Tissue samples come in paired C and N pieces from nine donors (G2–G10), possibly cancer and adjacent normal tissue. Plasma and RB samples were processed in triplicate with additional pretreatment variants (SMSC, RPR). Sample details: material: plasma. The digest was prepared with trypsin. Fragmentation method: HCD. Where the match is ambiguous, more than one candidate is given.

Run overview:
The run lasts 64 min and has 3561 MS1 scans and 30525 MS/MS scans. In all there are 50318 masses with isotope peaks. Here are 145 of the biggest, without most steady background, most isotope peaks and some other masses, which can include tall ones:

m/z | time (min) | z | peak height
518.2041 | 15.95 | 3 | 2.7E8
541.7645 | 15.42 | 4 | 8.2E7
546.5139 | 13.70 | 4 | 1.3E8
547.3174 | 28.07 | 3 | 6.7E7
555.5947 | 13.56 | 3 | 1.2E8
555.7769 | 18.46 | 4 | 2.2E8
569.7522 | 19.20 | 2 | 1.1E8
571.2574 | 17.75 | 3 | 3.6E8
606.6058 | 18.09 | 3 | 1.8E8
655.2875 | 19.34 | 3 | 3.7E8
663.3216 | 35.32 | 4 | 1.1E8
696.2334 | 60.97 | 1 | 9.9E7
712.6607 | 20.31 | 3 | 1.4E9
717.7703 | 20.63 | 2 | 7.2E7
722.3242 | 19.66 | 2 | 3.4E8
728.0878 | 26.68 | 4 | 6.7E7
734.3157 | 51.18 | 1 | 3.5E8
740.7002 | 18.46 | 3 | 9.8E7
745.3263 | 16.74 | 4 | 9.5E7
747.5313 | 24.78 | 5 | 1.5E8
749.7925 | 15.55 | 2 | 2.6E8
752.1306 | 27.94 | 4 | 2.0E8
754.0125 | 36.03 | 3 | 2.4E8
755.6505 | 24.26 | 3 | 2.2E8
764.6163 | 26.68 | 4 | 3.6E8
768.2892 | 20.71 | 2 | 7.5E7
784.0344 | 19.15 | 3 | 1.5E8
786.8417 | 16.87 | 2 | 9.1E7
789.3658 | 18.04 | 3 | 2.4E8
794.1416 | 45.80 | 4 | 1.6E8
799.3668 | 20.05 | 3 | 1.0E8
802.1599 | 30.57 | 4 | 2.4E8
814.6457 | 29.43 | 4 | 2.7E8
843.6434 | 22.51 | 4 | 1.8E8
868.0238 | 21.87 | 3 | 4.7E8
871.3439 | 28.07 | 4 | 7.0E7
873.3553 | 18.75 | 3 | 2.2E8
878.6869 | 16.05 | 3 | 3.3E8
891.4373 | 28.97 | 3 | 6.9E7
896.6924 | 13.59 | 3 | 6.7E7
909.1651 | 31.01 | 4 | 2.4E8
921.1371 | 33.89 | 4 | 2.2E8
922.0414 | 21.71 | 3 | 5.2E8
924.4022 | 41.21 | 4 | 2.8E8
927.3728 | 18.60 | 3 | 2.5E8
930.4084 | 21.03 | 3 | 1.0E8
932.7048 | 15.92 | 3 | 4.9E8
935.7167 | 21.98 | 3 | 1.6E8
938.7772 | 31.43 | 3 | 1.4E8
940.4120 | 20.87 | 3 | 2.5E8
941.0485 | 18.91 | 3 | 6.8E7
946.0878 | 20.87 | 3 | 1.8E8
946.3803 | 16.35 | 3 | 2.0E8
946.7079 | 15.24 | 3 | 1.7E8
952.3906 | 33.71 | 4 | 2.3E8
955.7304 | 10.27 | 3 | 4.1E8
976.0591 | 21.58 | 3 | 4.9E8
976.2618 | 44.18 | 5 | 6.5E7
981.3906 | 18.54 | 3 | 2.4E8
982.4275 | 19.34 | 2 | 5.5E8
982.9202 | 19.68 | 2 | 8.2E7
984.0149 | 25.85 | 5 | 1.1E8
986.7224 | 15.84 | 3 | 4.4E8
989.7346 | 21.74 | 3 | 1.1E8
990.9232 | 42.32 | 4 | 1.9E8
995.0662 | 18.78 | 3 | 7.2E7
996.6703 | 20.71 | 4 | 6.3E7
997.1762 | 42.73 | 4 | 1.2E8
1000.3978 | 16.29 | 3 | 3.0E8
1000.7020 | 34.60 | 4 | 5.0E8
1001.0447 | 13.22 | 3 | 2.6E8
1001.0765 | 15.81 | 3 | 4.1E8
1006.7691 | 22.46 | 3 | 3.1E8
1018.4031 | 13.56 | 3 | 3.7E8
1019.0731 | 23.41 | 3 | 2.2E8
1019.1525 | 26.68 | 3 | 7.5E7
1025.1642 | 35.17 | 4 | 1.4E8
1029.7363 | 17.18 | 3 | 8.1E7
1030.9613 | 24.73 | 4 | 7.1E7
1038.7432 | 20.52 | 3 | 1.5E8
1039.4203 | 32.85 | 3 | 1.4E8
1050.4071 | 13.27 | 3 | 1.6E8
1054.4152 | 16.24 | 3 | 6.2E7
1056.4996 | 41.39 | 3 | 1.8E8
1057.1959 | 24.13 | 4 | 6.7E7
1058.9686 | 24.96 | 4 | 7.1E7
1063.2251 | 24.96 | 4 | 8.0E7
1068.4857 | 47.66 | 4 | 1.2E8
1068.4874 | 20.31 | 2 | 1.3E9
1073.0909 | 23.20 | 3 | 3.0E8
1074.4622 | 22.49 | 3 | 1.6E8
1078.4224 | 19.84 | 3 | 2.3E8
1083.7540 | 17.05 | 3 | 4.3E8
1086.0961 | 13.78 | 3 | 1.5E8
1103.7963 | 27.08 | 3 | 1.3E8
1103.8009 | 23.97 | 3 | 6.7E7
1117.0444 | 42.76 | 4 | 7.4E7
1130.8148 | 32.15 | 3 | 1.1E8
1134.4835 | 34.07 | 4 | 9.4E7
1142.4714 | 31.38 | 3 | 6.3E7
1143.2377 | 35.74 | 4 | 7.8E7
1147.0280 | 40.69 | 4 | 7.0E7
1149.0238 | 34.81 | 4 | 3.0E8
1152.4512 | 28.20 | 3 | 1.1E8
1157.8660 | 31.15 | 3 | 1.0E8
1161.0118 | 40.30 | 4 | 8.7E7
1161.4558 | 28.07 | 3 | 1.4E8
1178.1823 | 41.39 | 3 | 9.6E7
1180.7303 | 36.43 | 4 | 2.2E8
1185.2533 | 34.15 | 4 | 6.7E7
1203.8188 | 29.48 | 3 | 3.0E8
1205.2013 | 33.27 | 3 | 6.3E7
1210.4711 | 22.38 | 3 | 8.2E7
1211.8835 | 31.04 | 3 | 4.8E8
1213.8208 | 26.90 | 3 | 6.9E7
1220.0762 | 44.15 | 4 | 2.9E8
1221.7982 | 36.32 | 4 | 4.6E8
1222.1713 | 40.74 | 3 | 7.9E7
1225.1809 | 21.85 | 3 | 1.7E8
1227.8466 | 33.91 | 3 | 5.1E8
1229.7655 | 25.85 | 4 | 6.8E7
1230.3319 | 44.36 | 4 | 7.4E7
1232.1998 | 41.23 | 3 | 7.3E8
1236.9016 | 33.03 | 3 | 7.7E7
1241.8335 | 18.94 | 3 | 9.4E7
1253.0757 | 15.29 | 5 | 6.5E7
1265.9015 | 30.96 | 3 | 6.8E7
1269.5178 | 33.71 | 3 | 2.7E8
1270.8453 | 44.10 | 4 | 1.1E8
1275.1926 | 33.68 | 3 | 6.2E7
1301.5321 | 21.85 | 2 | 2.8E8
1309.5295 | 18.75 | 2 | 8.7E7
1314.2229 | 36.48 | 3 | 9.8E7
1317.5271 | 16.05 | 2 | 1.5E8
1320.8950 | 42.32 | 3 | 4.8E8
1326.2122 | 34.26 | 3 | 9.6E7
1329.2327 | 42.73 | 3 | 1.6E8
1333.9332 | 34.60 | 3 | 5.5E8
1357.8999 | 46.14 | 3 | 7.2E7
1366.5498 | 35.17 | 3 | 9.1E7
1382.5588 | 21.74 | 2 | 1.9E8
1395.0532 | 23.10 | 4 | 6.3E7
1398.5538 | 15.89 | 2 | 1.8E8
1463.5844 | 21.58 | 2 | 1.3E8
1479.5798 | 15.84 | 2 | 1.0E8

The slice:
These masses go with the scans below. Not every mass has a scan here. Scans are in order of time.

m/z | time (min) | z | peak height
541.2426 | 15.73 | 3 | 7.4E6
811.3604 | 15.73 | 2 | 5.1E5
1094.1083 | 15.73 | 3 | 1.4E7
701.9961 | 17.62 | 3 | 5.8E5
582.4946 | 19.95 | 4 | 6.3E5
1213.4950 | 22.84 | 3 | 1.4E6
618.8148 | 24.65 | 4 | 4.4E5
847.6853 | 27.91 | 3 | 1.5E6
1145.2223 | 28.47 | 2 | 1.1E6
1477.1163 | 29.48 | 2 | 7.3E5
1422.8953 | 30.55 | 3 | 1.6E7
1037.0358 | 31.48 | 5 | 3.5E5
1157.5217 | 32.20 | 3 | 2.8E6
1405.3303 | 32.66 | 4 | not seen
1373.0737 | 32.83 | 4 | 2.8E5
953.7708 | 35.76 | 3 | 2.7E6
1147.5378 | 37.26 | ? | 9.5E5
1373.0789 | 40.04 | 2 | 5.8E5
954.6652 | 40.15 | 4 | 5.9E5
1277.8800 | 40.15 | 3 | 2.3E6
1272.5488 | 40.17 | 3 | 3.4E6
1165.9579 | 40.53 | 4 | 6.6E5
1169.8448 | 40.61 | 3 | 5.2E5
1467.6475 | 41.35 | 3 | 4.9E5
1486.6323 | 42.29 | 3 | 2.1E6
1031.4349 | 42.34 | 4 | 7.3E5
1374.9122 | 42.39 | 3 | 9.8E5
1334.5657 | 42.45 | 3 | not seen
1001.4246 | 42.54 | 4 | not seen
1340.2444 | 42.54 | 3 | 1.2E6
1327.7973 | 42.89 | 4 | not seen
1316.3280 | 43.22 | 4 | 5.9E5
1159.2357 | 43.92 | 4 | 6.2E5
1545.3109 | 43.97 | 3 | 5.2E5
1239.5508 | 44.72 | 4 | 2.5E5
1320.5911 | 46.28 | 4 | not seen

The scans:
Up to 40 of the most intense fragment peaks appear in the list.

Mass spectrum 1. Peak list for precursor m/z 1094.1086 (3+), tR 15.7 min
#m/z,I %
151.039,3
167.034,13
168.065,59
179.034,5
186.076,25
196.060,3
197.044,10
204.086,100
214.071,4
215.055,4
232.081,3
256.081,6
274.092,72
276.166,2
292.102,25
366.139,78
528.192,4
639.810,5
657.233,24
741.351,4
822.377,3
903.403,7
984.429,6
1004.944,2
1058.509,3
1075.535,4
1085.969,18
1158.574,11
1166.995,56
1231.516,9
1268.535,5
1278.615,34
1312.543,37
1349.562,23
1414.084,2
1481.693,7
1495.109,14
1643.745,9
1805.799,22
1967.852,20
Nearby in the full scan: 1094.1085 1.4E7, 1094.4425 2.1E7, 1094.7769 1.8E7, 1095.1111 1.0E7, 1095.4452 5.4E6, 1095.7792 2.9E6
Rank 1: no reliable match

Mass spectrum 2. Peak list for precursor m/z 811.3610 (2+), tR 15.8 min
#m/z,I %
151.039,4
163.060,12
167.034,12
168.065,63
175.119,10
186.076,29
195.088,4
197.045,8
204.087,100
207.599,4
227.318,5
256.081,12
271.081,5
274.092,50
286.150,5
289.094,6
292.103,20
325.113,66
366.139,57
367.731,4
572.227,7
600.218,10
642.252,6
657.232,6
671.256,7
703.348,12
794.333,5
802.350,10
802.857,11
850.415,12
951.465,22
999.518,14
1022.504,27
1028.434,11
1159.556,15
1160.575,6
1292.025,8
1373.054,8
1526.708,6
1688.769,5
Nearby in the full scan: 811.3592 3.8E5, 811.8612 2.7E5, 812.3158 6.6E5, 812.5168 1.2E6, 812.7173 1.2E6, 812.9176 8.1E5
Rank 1: SSC(+57.02)QHATFGTNGAQR
How sure: probable, 90%
Competing matches: -
Assignments:
175.12 → y1
286.15 → y2-NH3
572.23 → a5
600.22 → b5
671.26 → b6
703.35 → y7
802.35 → p-H2O++
802.86 → p-H2O++ iso1
850.42 → y8
951.47 → y9
1022.50 → y10
1159.56 → y11

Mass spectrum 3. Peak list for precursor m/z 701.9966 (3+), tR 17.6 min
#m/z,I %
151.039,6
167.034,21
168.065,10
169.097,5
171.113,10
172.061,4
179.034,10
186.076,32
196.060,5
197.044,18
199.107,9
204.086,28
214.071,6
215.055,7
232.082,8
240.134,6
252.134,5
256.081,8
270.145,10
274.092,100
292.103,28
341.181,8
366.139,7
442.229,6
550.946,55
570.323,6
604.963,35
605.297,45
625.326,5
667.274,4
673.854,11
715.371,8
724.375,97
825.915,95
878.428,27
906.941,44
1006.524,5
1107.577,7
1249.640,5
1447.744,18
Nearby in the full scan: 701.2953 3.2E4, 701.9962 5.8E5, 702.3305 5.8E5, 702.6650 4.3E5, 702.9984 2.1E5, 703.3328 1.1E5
Rank 1: TPAATKPEMTTTAK with O-linked sugar of composition HexNAc1Hex1NeuAc1 (+656.228 Da); the site is not settled
How sure: probable, 90%
Competing matches: -
Assignments:
168.07 → HexNAc-2H2O oxonium
169.10 → internal PA
171.11 → a2
186.08 → HexNAc-H2O oxonium
199.11 → b2
204.09 → HexNAc oxonium
240.13 → internal PAA
252.13 → b3-H2O
270.15 → b3
274.09 → NeuAc-H2O oxonium
292.10 → NeuAc oxonium
341.18 → b4
366.14 → HexHexNAc oxonium
442.23 → b5
550.95 → Y1+++
570.32 → b6
625.33 → y12++
673.85 → y13++
724.38 → Y0++
825.92 → Y1++
878.43 → y8
1006.52 → y9
1107.58 → y10
1249.64 → y12
1447.74 → Y0

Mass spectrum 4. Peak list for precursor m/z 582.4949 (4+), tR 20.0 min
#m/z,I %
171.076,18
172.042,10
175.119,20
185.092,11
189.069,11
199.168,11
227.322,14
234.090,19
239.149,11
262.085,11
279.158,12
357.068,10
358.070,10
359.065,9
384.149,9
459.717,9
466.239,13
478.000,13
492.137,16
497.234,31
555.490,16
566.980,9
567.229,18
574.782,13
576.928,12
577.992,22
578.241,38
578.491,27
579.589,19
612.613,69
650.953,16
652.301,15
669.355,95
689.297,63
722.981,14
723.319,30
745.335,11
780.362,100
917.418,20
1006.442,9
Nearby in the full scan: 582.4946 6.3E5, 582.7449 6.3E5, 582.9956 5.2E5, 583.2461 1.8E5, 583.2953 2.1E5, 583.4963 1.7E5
Rank 1: C(+57.02)TDDVRPQDC(+57.02)YHGAGEQYR
How sure: confident, 99%
Competing matches: -
Assignments:
175.12 → y1
234.09 → a2
262.09 → b2
466.24 → y3
492.14 → b4
577.99 → p-H2O++++
578.24 → p-H2O++++ iso1
578.49 → p-H2O++++ iso2
579.59 → y14+++
612.61 → y15+++
650.95 → y16+++
652.30 → y5
689.30 → y17+++
722.98 → y18+++
723.32 → y18+++ iso1
780.36 → y7
917.42 → y8

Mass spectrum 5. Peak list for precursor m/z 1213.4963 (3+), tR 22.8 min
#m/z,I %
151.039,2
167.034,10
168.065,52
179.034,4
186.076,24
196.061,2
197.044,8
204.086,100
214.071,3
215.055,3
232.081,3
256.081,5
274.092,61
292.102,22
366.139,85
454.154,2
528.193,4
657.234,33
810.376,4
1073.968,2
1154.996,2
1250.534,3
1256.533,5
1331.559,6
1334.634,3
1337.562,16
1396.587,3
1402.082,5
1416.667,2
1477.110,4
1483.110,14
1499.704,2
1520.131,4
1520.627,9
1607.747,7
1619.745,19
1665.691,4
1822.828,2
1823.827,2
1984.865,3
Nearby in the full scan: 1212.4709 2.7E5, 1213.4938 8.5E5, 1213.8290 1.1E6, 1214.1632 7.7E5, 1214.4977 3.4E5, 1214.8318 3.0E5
Rank 1: no peptide assigned

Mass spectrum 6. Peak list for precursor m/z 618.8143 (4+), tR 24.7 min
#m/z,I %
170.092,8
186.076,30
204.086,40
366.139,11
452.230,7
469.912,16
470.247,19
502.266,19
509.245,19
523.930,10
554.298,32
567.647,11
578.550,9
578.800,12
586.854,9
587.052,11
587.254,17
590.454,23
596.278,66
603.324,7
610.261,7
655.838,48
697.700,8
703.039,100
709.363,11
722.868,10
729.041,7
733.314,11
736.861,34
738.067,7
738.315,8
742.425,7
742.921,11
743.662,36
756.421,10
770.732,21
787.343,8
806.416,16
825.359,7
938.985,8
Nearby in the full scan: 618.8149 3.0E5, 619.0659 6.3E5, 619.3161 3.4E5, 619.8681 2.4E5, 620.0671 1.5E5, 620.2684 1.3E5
Rank 1: unknown

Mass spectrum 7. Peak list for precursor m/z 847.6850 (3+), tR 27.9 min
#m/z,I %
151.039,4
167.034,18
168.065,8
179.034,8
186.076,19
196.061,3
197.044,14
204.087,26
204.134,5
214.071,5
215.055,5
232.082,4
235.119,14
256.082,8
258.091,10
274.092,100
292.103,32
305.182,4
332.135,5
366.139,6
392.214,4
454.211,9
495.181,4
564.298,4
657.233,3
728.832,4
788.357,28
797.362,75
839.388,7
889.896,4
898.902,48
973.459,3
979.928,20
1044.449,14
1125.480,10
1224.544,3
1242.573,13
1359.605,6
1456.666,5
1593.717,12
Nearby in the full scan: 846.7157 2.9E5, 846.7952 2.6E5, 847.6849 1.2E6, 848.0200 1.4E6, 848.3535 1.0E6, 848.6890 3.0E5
Rank 1: HPDEAAFFDTASTGK plus O-linked sugar of composition HexNAc1Hex1NeuAc2 (+947.323 Da), site not determined
How sure: probable, 90%
Competing matches: -
Assignments:
168.07 → HexNAc-2H2O oxonium
186.08 → HexNAc-H2O oxonium
204.09 → HexNAc oxonium
204.13 → y2
235.12 → b2
274.09 → NeuAc-H2O oxonium
292.10 → NeuAc oxonium
305.18 → y3
332.14 → b3-H2O
366.14 → HexHexNAc oxonium
392.21 → y4
564.30 → y6
657.23 → HexHexNAcNeuAc oxonium
728.83 → y14++
797.36 → Y0++
898.90 → Y1++
973.46 → y9
1359.61 → y13
1456.67 → y14
1593.72 → Y0

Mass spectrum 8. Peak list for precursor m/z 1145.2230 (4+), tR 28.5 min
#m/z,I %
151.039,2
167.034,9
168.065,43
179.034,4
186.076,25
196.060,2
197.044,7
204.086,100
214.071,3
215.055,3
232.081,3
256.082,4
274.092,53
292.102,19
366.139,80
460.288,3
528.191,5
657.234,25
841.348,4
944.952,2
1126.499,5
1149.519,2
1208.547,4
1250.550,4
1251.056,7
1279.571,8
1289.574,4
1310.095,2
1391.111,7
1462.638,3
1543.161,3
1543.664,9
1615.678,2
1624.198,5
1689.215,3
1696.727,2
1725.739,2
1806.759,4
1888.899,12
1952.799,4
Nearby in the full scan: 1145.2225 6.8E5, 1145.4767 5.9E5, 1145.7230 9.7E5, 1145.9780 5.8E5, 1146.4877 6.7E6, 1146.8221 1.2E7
Rank 1: no reliable match

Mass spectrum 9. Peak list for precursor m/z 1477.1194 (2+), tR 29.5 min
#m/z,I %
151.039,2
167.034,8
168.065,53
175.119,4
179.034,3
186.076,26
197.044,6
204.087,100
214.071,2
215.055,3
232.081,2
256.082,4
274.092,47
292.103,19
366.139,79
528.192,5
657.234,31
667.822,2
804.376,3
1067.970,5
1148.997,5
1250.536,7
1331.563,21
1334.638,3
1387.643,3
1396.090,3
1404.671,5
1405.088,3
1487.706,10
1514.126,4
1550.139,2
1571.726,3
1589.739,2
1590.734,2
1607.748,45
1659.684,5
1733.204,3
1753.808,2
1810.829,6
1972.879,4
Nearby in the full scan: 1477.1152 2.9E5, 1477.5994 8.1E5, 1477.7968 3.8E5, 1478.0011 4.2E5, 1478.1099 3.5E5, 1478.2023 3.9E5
Rank 1: unknown

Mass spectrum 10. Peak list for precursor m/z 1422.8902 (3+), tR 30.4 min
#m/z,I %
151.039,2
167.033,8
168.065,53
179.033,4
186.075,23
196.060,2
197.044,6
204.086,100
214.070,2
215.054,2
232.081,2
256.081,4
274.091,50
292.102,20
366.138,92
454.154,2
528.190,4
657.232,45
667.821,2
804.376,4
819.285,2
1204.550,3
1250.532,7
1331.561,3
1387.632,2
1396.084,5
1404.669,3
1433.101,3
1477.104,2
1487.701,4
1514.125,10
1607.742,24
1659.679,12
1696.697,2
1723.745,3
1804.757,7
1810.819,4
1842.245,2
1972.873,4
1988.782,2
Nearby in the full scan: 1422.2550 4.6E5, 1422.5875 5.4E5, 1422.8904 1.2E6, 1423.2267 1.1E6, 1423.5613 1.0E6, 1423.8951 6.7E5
Rank 1: no confident match

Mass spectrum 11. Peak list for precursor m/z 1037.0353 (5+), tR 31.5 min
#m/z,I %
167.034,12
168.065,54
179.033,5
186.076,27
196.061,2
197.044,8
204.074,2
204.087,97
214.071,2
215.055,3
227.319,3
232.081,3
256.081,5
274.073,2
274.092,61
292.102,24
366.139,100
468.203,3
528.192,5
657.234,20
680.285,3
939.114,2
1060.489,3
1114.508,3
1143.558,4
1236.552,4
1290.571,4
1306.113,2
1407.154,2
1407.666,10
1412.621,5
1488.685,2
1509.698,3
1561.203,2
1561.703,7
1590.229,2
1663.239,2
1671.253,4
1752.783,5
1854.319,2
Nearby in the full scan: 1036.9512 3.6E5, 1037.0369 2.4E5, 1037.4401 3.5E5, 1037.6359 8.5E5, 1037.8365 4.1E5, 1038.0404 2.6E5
Rank 1: no reliable match

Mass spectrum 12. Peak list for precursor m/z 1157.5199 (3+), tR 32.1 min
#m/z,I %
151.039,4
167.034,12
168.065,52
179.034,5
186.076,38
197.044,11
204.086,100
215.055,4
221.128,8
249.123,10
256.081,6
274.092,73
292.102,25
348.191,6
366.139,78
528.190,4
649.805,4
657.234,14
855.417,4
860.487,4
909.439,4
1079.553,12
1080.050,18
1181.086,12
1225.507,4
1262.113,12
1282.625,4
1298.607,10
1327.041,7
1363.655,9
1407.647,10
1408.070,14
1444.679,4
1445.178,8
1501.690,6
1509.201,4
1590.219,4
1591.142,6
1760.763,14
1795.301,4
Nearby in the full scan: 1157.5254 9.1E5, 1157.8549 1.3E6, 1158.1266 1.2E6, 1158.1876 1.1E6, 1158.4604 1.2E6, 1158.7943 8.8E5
Rank 1: not identified

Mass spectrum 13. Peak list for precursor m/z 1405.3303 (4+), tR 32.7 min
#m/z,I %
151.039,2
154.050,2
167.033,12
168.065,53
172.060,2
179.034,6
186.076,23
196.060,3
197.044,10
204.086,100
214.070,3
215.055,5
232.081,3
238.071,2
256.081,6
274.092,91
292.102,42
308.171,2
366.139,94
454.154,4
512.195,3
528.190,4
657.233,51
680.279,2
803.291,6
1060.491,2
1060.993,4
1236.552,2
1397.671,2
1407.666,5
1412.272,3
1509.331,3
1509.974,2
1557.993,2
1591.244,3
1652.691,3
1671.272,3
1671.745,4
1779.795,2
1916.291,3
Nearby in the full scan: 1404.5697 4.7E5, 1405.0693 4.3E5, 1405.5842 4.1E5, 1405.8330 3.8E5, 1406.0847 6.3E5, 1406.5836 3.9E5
Rank 1: not identified

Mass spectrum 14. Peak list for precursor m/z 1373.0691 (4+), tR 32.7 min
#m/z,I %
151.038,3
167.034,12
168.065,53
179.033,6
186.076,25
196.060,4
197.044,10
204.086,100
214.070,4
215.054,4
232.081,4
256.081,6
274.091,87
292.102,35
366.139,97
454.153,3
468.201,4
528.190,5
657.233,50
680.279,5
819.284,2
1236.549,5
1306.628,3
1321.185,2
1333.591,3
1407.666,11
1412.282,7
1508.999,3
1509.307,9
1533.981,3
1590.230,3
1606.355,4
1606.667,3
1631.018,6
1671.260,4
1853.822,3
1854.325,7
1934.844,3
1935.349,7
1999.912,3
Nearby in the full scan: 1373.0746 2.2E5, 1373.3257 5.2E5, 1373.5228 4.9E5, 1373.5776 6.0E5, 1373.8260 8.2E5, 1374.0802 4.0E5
Rank 1: no confident match

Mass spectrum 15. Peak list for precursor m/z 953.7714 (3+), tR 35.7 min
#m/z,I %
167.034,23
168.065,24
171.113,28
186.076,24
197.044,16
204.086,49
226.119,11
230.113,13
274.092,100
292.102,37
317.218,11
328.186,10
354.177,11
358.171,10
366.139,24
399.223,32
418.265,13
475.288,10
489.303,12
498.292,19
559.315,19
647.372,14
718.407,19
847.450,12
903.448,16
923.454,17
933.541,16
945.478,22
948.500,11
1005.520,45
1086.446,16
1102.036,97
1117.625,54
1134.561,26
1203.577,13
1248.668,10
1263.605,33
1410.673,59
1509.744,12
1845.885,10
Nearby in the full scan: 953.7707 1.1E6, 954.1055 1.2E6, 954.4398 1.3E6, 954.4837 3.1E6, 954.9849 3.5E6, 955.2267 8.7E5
Rank 1: FEVQGT(+79.97)QQP(+15.99)QQDEMPSPTFLTQVK
How sure: possible, 50%
Competing matches: FEVQGT(+79.97)QQPQQDEM(+15.99)PSPTFLTQVK (unlikely, 5%)
Assignments (best match):
475.29 → y4
559.32 → y10++
718.41 → y6-NH3
933.54 → y8
1117.63 → y10
1248.67 → y11

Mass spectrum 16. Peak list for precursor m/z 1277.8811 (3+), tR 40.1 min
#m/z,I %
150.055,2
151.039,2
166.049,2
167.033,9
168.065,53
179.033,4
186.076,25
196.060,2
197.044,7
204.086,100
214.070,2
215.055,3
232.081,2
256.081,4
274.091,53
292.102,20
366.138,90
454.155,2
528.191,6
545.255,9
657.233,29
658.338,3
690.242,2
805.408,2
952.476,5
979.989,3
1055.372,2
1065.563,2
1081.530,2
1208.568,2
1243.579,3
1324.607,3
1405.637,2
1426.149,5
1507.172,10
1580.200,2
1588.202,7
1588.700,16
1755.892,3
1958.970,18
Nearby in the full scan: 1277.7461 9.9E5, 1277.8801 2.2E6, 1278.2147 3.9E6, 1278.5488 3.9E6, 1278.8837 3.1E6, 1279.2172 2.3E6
Rank 1: YLGN(+2075.73)ATAIFFLPDEGK
How sure: probable, 90%
Competing matches: -
Assignments:
168.07 → HexNAc-2H2O oxonium
186.08 → HexNAc-H2O oxonium
204.09 → HexNAc oxonium
274.09 → NeuAc-H2O oxonium
292.10 → NeuAc oxonium
366.14 → HexHexNAc oxonium
528.19 → Hex2HexNAc oxonium
545.26 → y5
657.23 → HexHexNAcNeuAc oxonium
658.34 → y6
805.41 → y7
952.48 → y8
979.99 → Y1++
1065.56 → y9
1081.53 → b10-NH3
1243.58 → Y4++
1324.61 → Y5++
1755.89 → Y0
1958.97 → Y1

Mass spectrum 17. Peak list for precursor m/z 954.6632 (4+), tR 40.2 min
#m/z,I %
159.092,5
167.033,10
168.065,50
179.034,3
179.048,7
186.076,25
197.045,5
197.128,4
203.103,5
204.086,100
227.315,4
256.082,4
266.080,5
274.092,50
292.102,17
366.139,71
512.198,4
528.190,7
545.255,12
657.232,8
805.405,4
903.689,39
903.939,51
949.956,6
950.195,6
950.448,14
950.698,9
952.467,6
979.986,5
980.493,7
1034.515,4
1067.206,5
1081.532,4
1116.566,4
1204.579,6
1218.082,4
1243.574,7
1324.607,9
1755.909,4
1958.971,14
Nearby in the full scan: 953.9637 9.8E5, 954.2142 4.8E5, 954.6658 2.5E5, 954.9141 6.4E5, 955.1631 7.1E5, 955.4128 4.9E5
Rank 1: YLGN(+2059.73)ATAIFFLPDEGK
How sure: probable, 90%
Competing matches: -
Assignments:
168.07 → HexNAc-2H2O oxonium
186.08 → HexNAc-H2O oxonium
204.09 → HexNAc oxonium
274.09 → NeuAc-H2O oxonium
292.10 → NeuAc oxonium
366.14 → HexHexNAc oxonium
512.20 → HexHexNAcFuc oxonium
528.19 → Hex2HexNAc oxonium
545.26 → y5
657.23 → HexHexNAcNeuAc oxonium
805.41 → y7
952.47 → y8
979.99 → Y1++
980.49 → Y1++ iso1
1081.53 → b10-NH3
1243.57 → Y4++
1324.61 → Y5++
1755.91 → Y0
1958.97 → Y1

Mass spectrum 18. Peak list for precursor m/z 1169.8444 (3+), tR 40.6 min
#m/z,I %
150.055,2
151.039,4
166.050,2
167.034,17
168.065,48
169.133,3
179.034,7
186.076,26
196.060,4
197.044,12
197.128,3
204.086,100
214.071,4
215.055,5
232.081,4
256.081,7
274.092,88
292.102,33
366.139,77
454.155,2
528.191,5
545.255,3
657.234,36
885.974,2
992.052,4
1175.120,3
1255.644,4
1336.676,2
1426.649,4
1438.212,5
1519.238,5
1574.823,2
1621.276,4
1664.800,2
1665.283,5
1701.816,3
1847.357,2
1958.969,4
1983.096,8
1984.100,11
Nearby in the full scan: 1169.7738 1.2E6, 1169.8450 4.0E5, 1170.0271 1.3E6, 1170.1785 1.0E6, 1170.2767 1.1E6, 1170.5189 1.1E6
Rank 1: none found

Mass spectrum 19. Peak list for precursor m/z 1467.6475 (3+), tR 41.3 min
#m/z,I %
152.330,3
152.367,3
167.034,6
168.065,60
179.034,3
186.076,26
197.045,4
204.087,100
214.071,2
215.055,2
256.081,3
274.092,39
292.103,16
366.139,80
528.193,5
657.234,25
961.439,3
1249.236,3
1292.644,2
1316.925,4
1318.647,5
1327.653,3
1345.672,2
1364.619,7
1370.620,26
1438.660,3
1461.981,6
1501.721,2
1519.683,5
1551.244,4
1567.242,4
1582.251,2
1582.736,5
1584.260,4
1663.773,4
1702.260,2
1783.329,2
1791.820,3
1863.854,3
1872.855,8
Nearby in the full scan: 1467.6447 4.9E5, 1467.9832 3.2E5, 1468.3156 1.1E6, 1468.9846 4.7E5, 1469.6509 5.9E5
Rank 1: unassigned

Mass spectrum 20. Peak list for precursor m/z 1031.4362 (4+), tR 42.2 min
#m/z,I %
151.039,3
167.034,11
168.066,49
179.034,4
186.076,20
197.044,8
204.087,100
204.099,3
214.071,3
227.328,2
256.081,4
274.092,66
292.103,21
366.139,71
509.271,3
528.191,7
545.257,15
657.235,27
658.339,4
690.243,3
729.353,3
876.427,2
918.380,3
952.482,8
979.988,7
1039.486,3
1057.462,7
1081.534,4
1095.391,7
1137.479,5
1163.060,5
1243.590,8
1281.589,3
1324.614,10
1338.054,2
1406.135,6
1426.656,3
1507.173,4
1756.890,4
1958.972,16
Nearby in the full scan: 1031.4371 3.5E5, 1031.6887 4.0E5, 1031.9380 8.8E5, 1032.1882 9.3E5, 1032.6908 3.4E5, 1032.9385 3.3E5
Rank 1: YLGN(+2366.83)ATAIFFLPDEGK
How sure: probable, 90%
Competing matches: -
Assignments:
168.07 → HexNAc-2H2O oxonium
186.08 → HexNAc-H2O oxonium
204.09 → HexNAc oxonium
274.09 → NeuAc-H2O oxonium
292.10 → NeuAc oxonium
366.14 → HexHexNAc oxonium
528.19 → Hex2HexNAc oxonium
545.26 → y5
657.24 → HexHexNAcNeuAc oxonium
658.34 → y6
952.48 → y8
979.99 → Y1++
1081.53 → b10-NH3
1243.59 → Y4++
1324.61 → Y5++
1958.97 → Y1

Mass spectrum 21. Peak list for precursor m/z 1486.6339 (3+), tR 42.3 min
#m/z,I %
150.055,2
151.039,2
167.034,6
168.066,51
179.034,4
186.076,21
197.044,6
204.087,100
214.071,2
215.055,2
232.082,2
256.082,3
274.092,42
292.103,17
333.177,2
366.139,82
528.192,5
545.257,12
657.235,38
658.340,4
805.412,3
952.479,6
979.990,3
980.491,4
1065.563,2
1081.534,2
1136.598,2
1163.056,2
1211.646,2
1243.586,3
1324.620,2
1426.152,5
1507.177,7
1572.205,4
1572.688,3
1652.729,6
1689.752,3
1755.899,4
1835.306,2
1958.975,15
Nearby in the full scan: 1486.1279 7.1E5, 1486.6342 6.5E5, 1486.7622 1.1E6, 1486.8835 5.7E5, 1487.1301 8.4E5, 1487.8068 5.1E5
Rank 1: YLGNATAIFFLPDEGK plus an N-glycan near 2702 Da; its composition is open
How sure: probable, 90%
Competing matches: -
Assignments:
168.07 → HexNAc-2H2O oxonium
186.08 → HexNAc-H2O oxonium
204.09 → HexNAc oxonium
333.18 → y3
366.14 → HexHexNAc oxonium
528.19 → Hex2HexNAc oxonium
545.26 → y5
658.34 → y6
805.41 → y7
952.48 → y8
979.99 → Y1++
980.49 → Y1++ iso1
1065.56 → y9
1081.53 → b10-NH3
1136.60 → y10
1211.65 → b11
1243.59 → Y4++
1324.62 → Y5++
1755.90 → Y0
1958.98 → Y1

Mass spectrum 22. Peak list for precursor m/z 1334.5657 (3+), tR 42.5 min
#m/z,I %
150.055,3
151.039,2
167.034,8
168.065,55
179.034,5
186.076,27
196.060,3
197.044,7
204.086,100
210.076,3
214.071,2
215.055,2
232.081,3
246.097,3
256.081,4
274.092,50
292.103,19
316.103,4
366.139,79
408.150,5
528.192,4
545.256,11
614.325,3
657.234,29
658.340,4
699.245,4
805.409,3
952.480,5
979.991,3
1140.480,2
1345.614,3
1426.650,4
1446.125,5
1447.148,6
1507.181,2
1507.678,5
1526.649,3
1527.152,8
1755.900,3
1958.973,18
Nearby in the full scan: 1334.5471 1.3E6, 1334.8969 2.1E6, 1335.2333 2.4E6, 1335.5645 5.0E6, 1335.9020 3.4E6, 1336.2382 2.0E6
Rank 1: YLGN(+2245.80)ATAIFFLPDEGK
How sure: probable, 90%
Competing matches: -
Assignments:
168.07 → HexNAc-2H2O oxonium
186.08 → HexNAc-H2O oxonium
204.09 → HexNAc oxonium
274.09 → NeuAc-H2O oxonium
292.10 → NeuAc oxonium
366.14 → HexHexNAc oxonium
528.19 → Hex2HexNAc oxonium
545.26 → y5
657.23 → HexHexNAcNeuAc oxonium
658.34 → y6
805.41 → y7
952.48 → y8
979.99 → Y1++
1755.90 → Y0
1958.97 → Y1

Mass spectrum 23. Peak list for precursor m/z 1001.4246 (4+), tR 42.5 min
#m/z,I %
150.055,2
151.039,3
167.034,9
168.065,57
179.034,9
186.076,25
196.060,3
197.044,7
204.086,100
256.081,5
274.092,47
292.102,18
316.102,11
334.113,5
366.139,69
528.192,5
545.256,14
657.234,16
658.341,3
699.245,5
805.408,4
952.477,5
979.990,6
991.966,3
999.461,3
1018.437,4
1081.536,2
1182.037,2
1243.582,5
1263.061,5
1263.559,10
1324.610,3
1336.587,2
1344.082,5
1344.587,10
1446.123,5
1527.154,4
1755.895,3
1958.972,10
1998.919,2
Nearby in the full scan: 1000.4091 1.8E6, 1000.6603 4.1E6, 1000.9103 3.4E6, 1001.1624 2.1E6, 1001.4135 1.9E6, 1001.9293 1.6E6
Rank 1: YLGN(+2245.80)ATAIFFLPDEGK at M+1
How sure: probable, 90%
Competing matches: -
Assignments:
168.07 → HexNAc-2H2O oxonium
186.08 → HexNAc-H2O oxonium
204.09 → HexNAc oxonium
274.09 → NeuAc-H2O oxonium
292.10 → NeuAc oxonium
366.14 → HexHexNAc oxonium
528.19 → Hex2HexNAc oxonium
545.26 → y5
657.23 → HexHexNAcNeuAc oxonium
658.34 → y6
805.41 → y7
952.48 → y8
979.99 → Y1++
1081.54 → b10-NH3
1243.58 → Y4++
1324.61 → Y5++
1755.90 → Y0
1958.97 → Y1

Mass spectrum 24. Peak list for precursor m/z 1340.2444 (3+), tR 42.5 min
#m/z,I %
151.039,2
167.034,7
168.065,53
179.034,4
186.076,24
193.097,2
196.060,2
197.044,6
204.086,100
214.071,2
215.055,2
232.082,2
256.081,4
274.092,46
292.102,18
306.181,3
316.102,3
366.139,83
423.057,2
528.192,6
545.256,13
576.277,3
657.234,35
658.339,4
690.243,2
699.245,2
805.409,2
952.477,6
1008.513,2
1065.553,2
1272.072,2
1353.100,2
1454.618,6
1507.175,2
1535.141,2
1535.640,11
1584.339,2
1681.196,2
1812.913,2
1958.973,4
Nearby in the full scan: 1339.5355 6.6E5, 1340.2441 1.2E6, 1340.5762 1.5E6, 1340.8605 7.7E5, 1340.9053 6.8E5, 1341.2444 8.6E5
Rank 1: no confident match

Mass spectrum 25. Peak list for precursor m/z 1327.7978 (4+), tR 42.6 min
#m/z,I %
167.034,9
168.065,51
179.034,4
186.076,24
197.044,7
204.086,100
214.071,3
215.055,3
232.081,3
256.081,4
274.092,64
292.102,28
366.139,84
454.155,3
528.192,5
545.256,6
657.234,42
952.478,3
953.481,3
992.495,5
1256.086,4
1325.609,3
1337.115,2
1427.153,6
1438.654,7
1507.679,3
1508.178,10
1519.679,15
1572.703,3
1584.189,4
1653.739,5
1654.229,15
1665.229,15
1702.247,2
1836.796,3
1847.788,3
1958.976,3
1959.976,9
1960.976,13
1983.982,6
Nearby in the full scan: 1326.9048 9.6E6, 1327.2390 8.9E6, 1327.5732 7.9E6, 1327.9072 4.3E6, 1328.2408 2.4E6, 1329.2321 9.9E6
Rank 1: unknown

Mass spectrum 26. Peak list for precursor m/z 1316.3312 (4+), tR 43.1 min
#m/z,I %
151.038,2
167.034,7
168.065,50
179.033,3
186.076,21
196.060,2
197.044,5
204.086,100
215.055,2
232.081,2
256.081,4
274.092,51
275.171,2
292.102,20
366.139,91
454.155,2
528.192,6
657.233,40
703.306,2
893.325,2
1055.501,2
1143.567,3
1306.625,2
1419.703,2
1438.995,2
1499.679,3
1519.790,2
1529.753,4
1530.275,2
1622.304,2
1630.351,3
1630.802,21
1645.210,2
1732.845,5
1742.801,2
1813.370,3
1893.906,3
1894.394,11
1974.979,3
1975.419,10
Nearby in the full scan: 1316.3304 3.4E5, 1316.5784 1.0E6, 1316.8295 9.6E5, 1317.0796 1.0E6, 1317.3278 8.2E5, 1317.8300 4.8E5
Rank 1: not identified

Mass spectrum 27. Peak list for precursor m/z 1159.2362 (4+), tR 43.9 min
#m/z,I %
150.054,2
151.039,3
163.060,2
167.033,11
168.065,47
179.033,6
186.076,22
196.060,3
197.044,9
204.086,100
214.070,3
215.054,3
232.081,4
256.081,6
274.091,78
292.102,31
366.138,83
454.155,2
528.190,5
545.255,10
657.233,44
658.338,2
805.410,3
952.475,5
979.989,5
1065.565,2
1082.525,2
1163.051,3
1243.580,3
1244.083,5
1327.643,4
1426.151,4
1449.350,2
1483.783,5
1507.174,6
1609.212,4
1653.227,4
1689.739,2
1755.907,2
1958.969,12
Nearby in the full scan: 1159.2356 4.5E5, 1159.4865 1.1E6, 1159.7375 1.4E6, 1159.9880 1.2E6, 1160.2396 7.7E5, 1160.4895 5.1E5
Rank 1: YLGNATAIFFLPDEGK carrying about 2878 Da of N-glycan of unsettled composition
How sure: probable, 90%
Competing matches: -
Assignments:
168.07 → HexNAc-2H2O oxonium
186.08 → HexNAc-H2O oxonium
204.09 → HexNAc oxonium
274.09 → NeuAc-H2O oxonium
292.10 → NeuAc oxonium
366.14 → HexHexNAc oxonium
528.19 → Hex2HexNAc oxonium
545.26 → y5
657.23 → HexHexNAcNeuAc oxonium
658.34 → y6
805.41 → y7
952.48 → y8
979.99 → Y1++
1065.57 → y9
1243.58 → Y4++
1244.08 → Y4++ iso1
1958.97 → Y1

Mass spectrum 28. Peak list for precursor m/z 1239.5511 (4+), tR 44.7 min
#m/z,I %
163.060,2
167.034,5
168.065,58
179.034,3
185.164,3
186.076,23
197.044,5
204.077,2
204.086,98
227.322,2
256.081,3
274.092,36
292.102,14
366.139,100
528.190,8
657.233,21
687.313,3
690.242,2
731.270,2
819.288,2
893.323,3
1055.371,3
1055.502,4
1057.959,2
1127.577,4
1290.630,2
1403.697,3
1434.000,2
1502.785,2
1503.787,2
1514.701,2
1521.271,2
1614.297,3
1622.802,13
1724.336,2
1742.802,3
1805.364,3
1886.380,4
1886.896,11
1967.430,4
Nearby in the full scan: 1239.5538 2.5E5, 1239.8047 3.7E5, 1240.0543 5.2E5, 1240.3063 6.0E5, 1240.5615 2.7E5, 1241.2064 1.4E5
Rank 1: unassigned

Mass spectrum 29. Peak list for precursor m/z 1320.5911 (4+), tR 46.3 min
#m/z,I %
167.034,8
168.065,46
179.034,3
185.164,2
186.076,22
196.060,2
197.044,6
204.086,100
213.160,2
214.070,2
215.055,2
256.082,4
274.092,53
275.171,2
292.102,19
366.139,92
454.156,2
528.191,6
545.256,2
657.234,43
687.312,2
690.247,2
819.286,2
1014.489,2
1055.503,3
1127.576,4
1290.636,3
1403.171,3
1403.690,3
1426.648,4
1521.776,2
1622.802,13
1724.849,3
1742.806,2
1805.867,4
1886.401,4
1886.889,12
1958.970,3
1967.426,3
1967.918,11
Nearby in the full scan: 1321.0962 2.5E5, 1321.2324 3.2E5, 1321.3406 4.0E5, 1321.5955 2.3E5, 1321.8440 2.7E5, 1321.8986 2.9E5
Rank 1: IVLDPSGSMNIYLVLDGSDSIGASNFTGAK carrying about 2238 Da of N-glycan of unsettled composition
How sure: probable, 90%
Competing matches: -
Assignments:
168.07 → HexNAc-2H2O oxonium
185.16 → a2
186.08 → HexNAc-H2O oxonium
204.09 → HexNAc oxonium
213.16 → b2
274.09 → NeuAc-H2O oxonium
275.17 → y3
292.10 → NeuAc oxonium
366.14 → HexHexNAc oxonium
528.19 → Hex2HexNAc oxonium
657.23 → HexHexNAcNeuAc oxonium
1014.49 → b10
1127.58 → b11
1290.64 → b12
1426.65 → y15
1622.80 → Y1++
1886.40 → Y4++
1886.89 → Y4++ iso1
1967.43 → Y5++
1967.92 → Y5++ iso1

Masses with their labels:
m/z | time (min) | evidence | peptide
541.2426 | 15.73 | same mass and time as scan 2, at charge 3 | SSC(+57.02)QHATFGTNGAQR
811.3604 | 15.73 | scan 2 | SSC(+57.02)QHATFGTNGAQR
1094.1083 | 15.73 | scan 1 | unknown
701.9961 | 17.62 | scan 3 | TPAATKPEMTTTAK and O-linked sugar of composition HexNAc1Hex1NeuAc1 (+656.228 Da), position not fixed by the fragments
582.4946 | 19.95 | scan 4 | C(+57.02)TDDVRPQDC(+57.02)YHGAGEQYR
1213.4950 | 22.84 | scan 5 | unknown
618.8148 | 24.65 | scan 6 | unknown
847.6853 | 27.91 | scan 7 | HPDEAAFFDTASTGK with O-linked sugar of composition HexNAc1Hex1NeuAc2 (+947.323 Da) (unlocalised)
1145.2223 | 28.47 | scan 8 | unknown
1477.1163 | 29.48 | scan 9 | unknown
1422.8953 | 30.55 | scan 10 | unknown
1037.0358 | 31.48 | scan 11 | unknown
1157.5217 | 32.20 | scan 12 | unknown
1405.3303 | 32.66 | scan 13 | unknown
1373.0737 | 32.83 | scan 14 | unknown
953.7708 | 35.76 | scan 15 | FEVQGT(+79.97)QQP(+15.99)QQDEMPSPTFLTQVK (uncertain)
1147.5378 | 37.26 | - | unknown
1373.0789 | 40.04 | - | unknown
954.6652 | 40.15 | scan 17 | YLGN(+2059.73)ATAIFFLPDEGK
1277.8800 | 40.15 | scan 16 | YLGN(+2075.73)ATAIFFLPDEGK
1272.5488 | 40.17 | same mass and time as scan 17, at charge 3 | YLGN(+2059.73)ATAIFFLPDEGK
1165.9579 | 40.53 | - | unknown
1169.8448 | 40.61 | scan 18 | unknown
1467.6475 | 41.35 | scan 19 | unknown
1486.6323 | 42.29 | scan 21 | YLGNATAIFFLPDEGK with an N-glycan of about 2702 Da, composition not settled
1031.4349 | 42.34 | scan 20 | YLGN(+2366.83)ATAIFFLPDEGK
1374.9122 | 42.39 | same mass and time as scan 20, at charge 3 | YLGN(+2366.83)ATAIFFLPDEGK
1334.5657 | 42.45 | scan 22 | YLGN(+2245.80)ATAIFFLPDEGK
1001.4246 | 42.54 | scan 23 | YLGN(+2245.80)ATAIFFLPDEGK at M+1
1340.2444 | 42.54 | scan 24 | unknown
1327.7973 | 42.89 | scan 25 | unknown
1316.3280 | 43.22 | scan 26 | unknown
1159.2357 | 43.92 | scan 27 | YLGNATAIFFLPDEGK plus an N-glycan near 2878 Da; its composition is open
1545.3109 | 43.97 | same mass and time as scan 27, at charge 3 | YLGNATAIFFLPDEGK plus an N-glycan near 2878 Da; its composition is open
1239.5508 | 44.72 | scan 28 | unknown
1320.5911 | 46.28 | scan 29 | IVLDPSGSMNIYLVLDGSDSIGASNFTGAK, glycosylated (about 2238 Da of glycan, composition uncertain)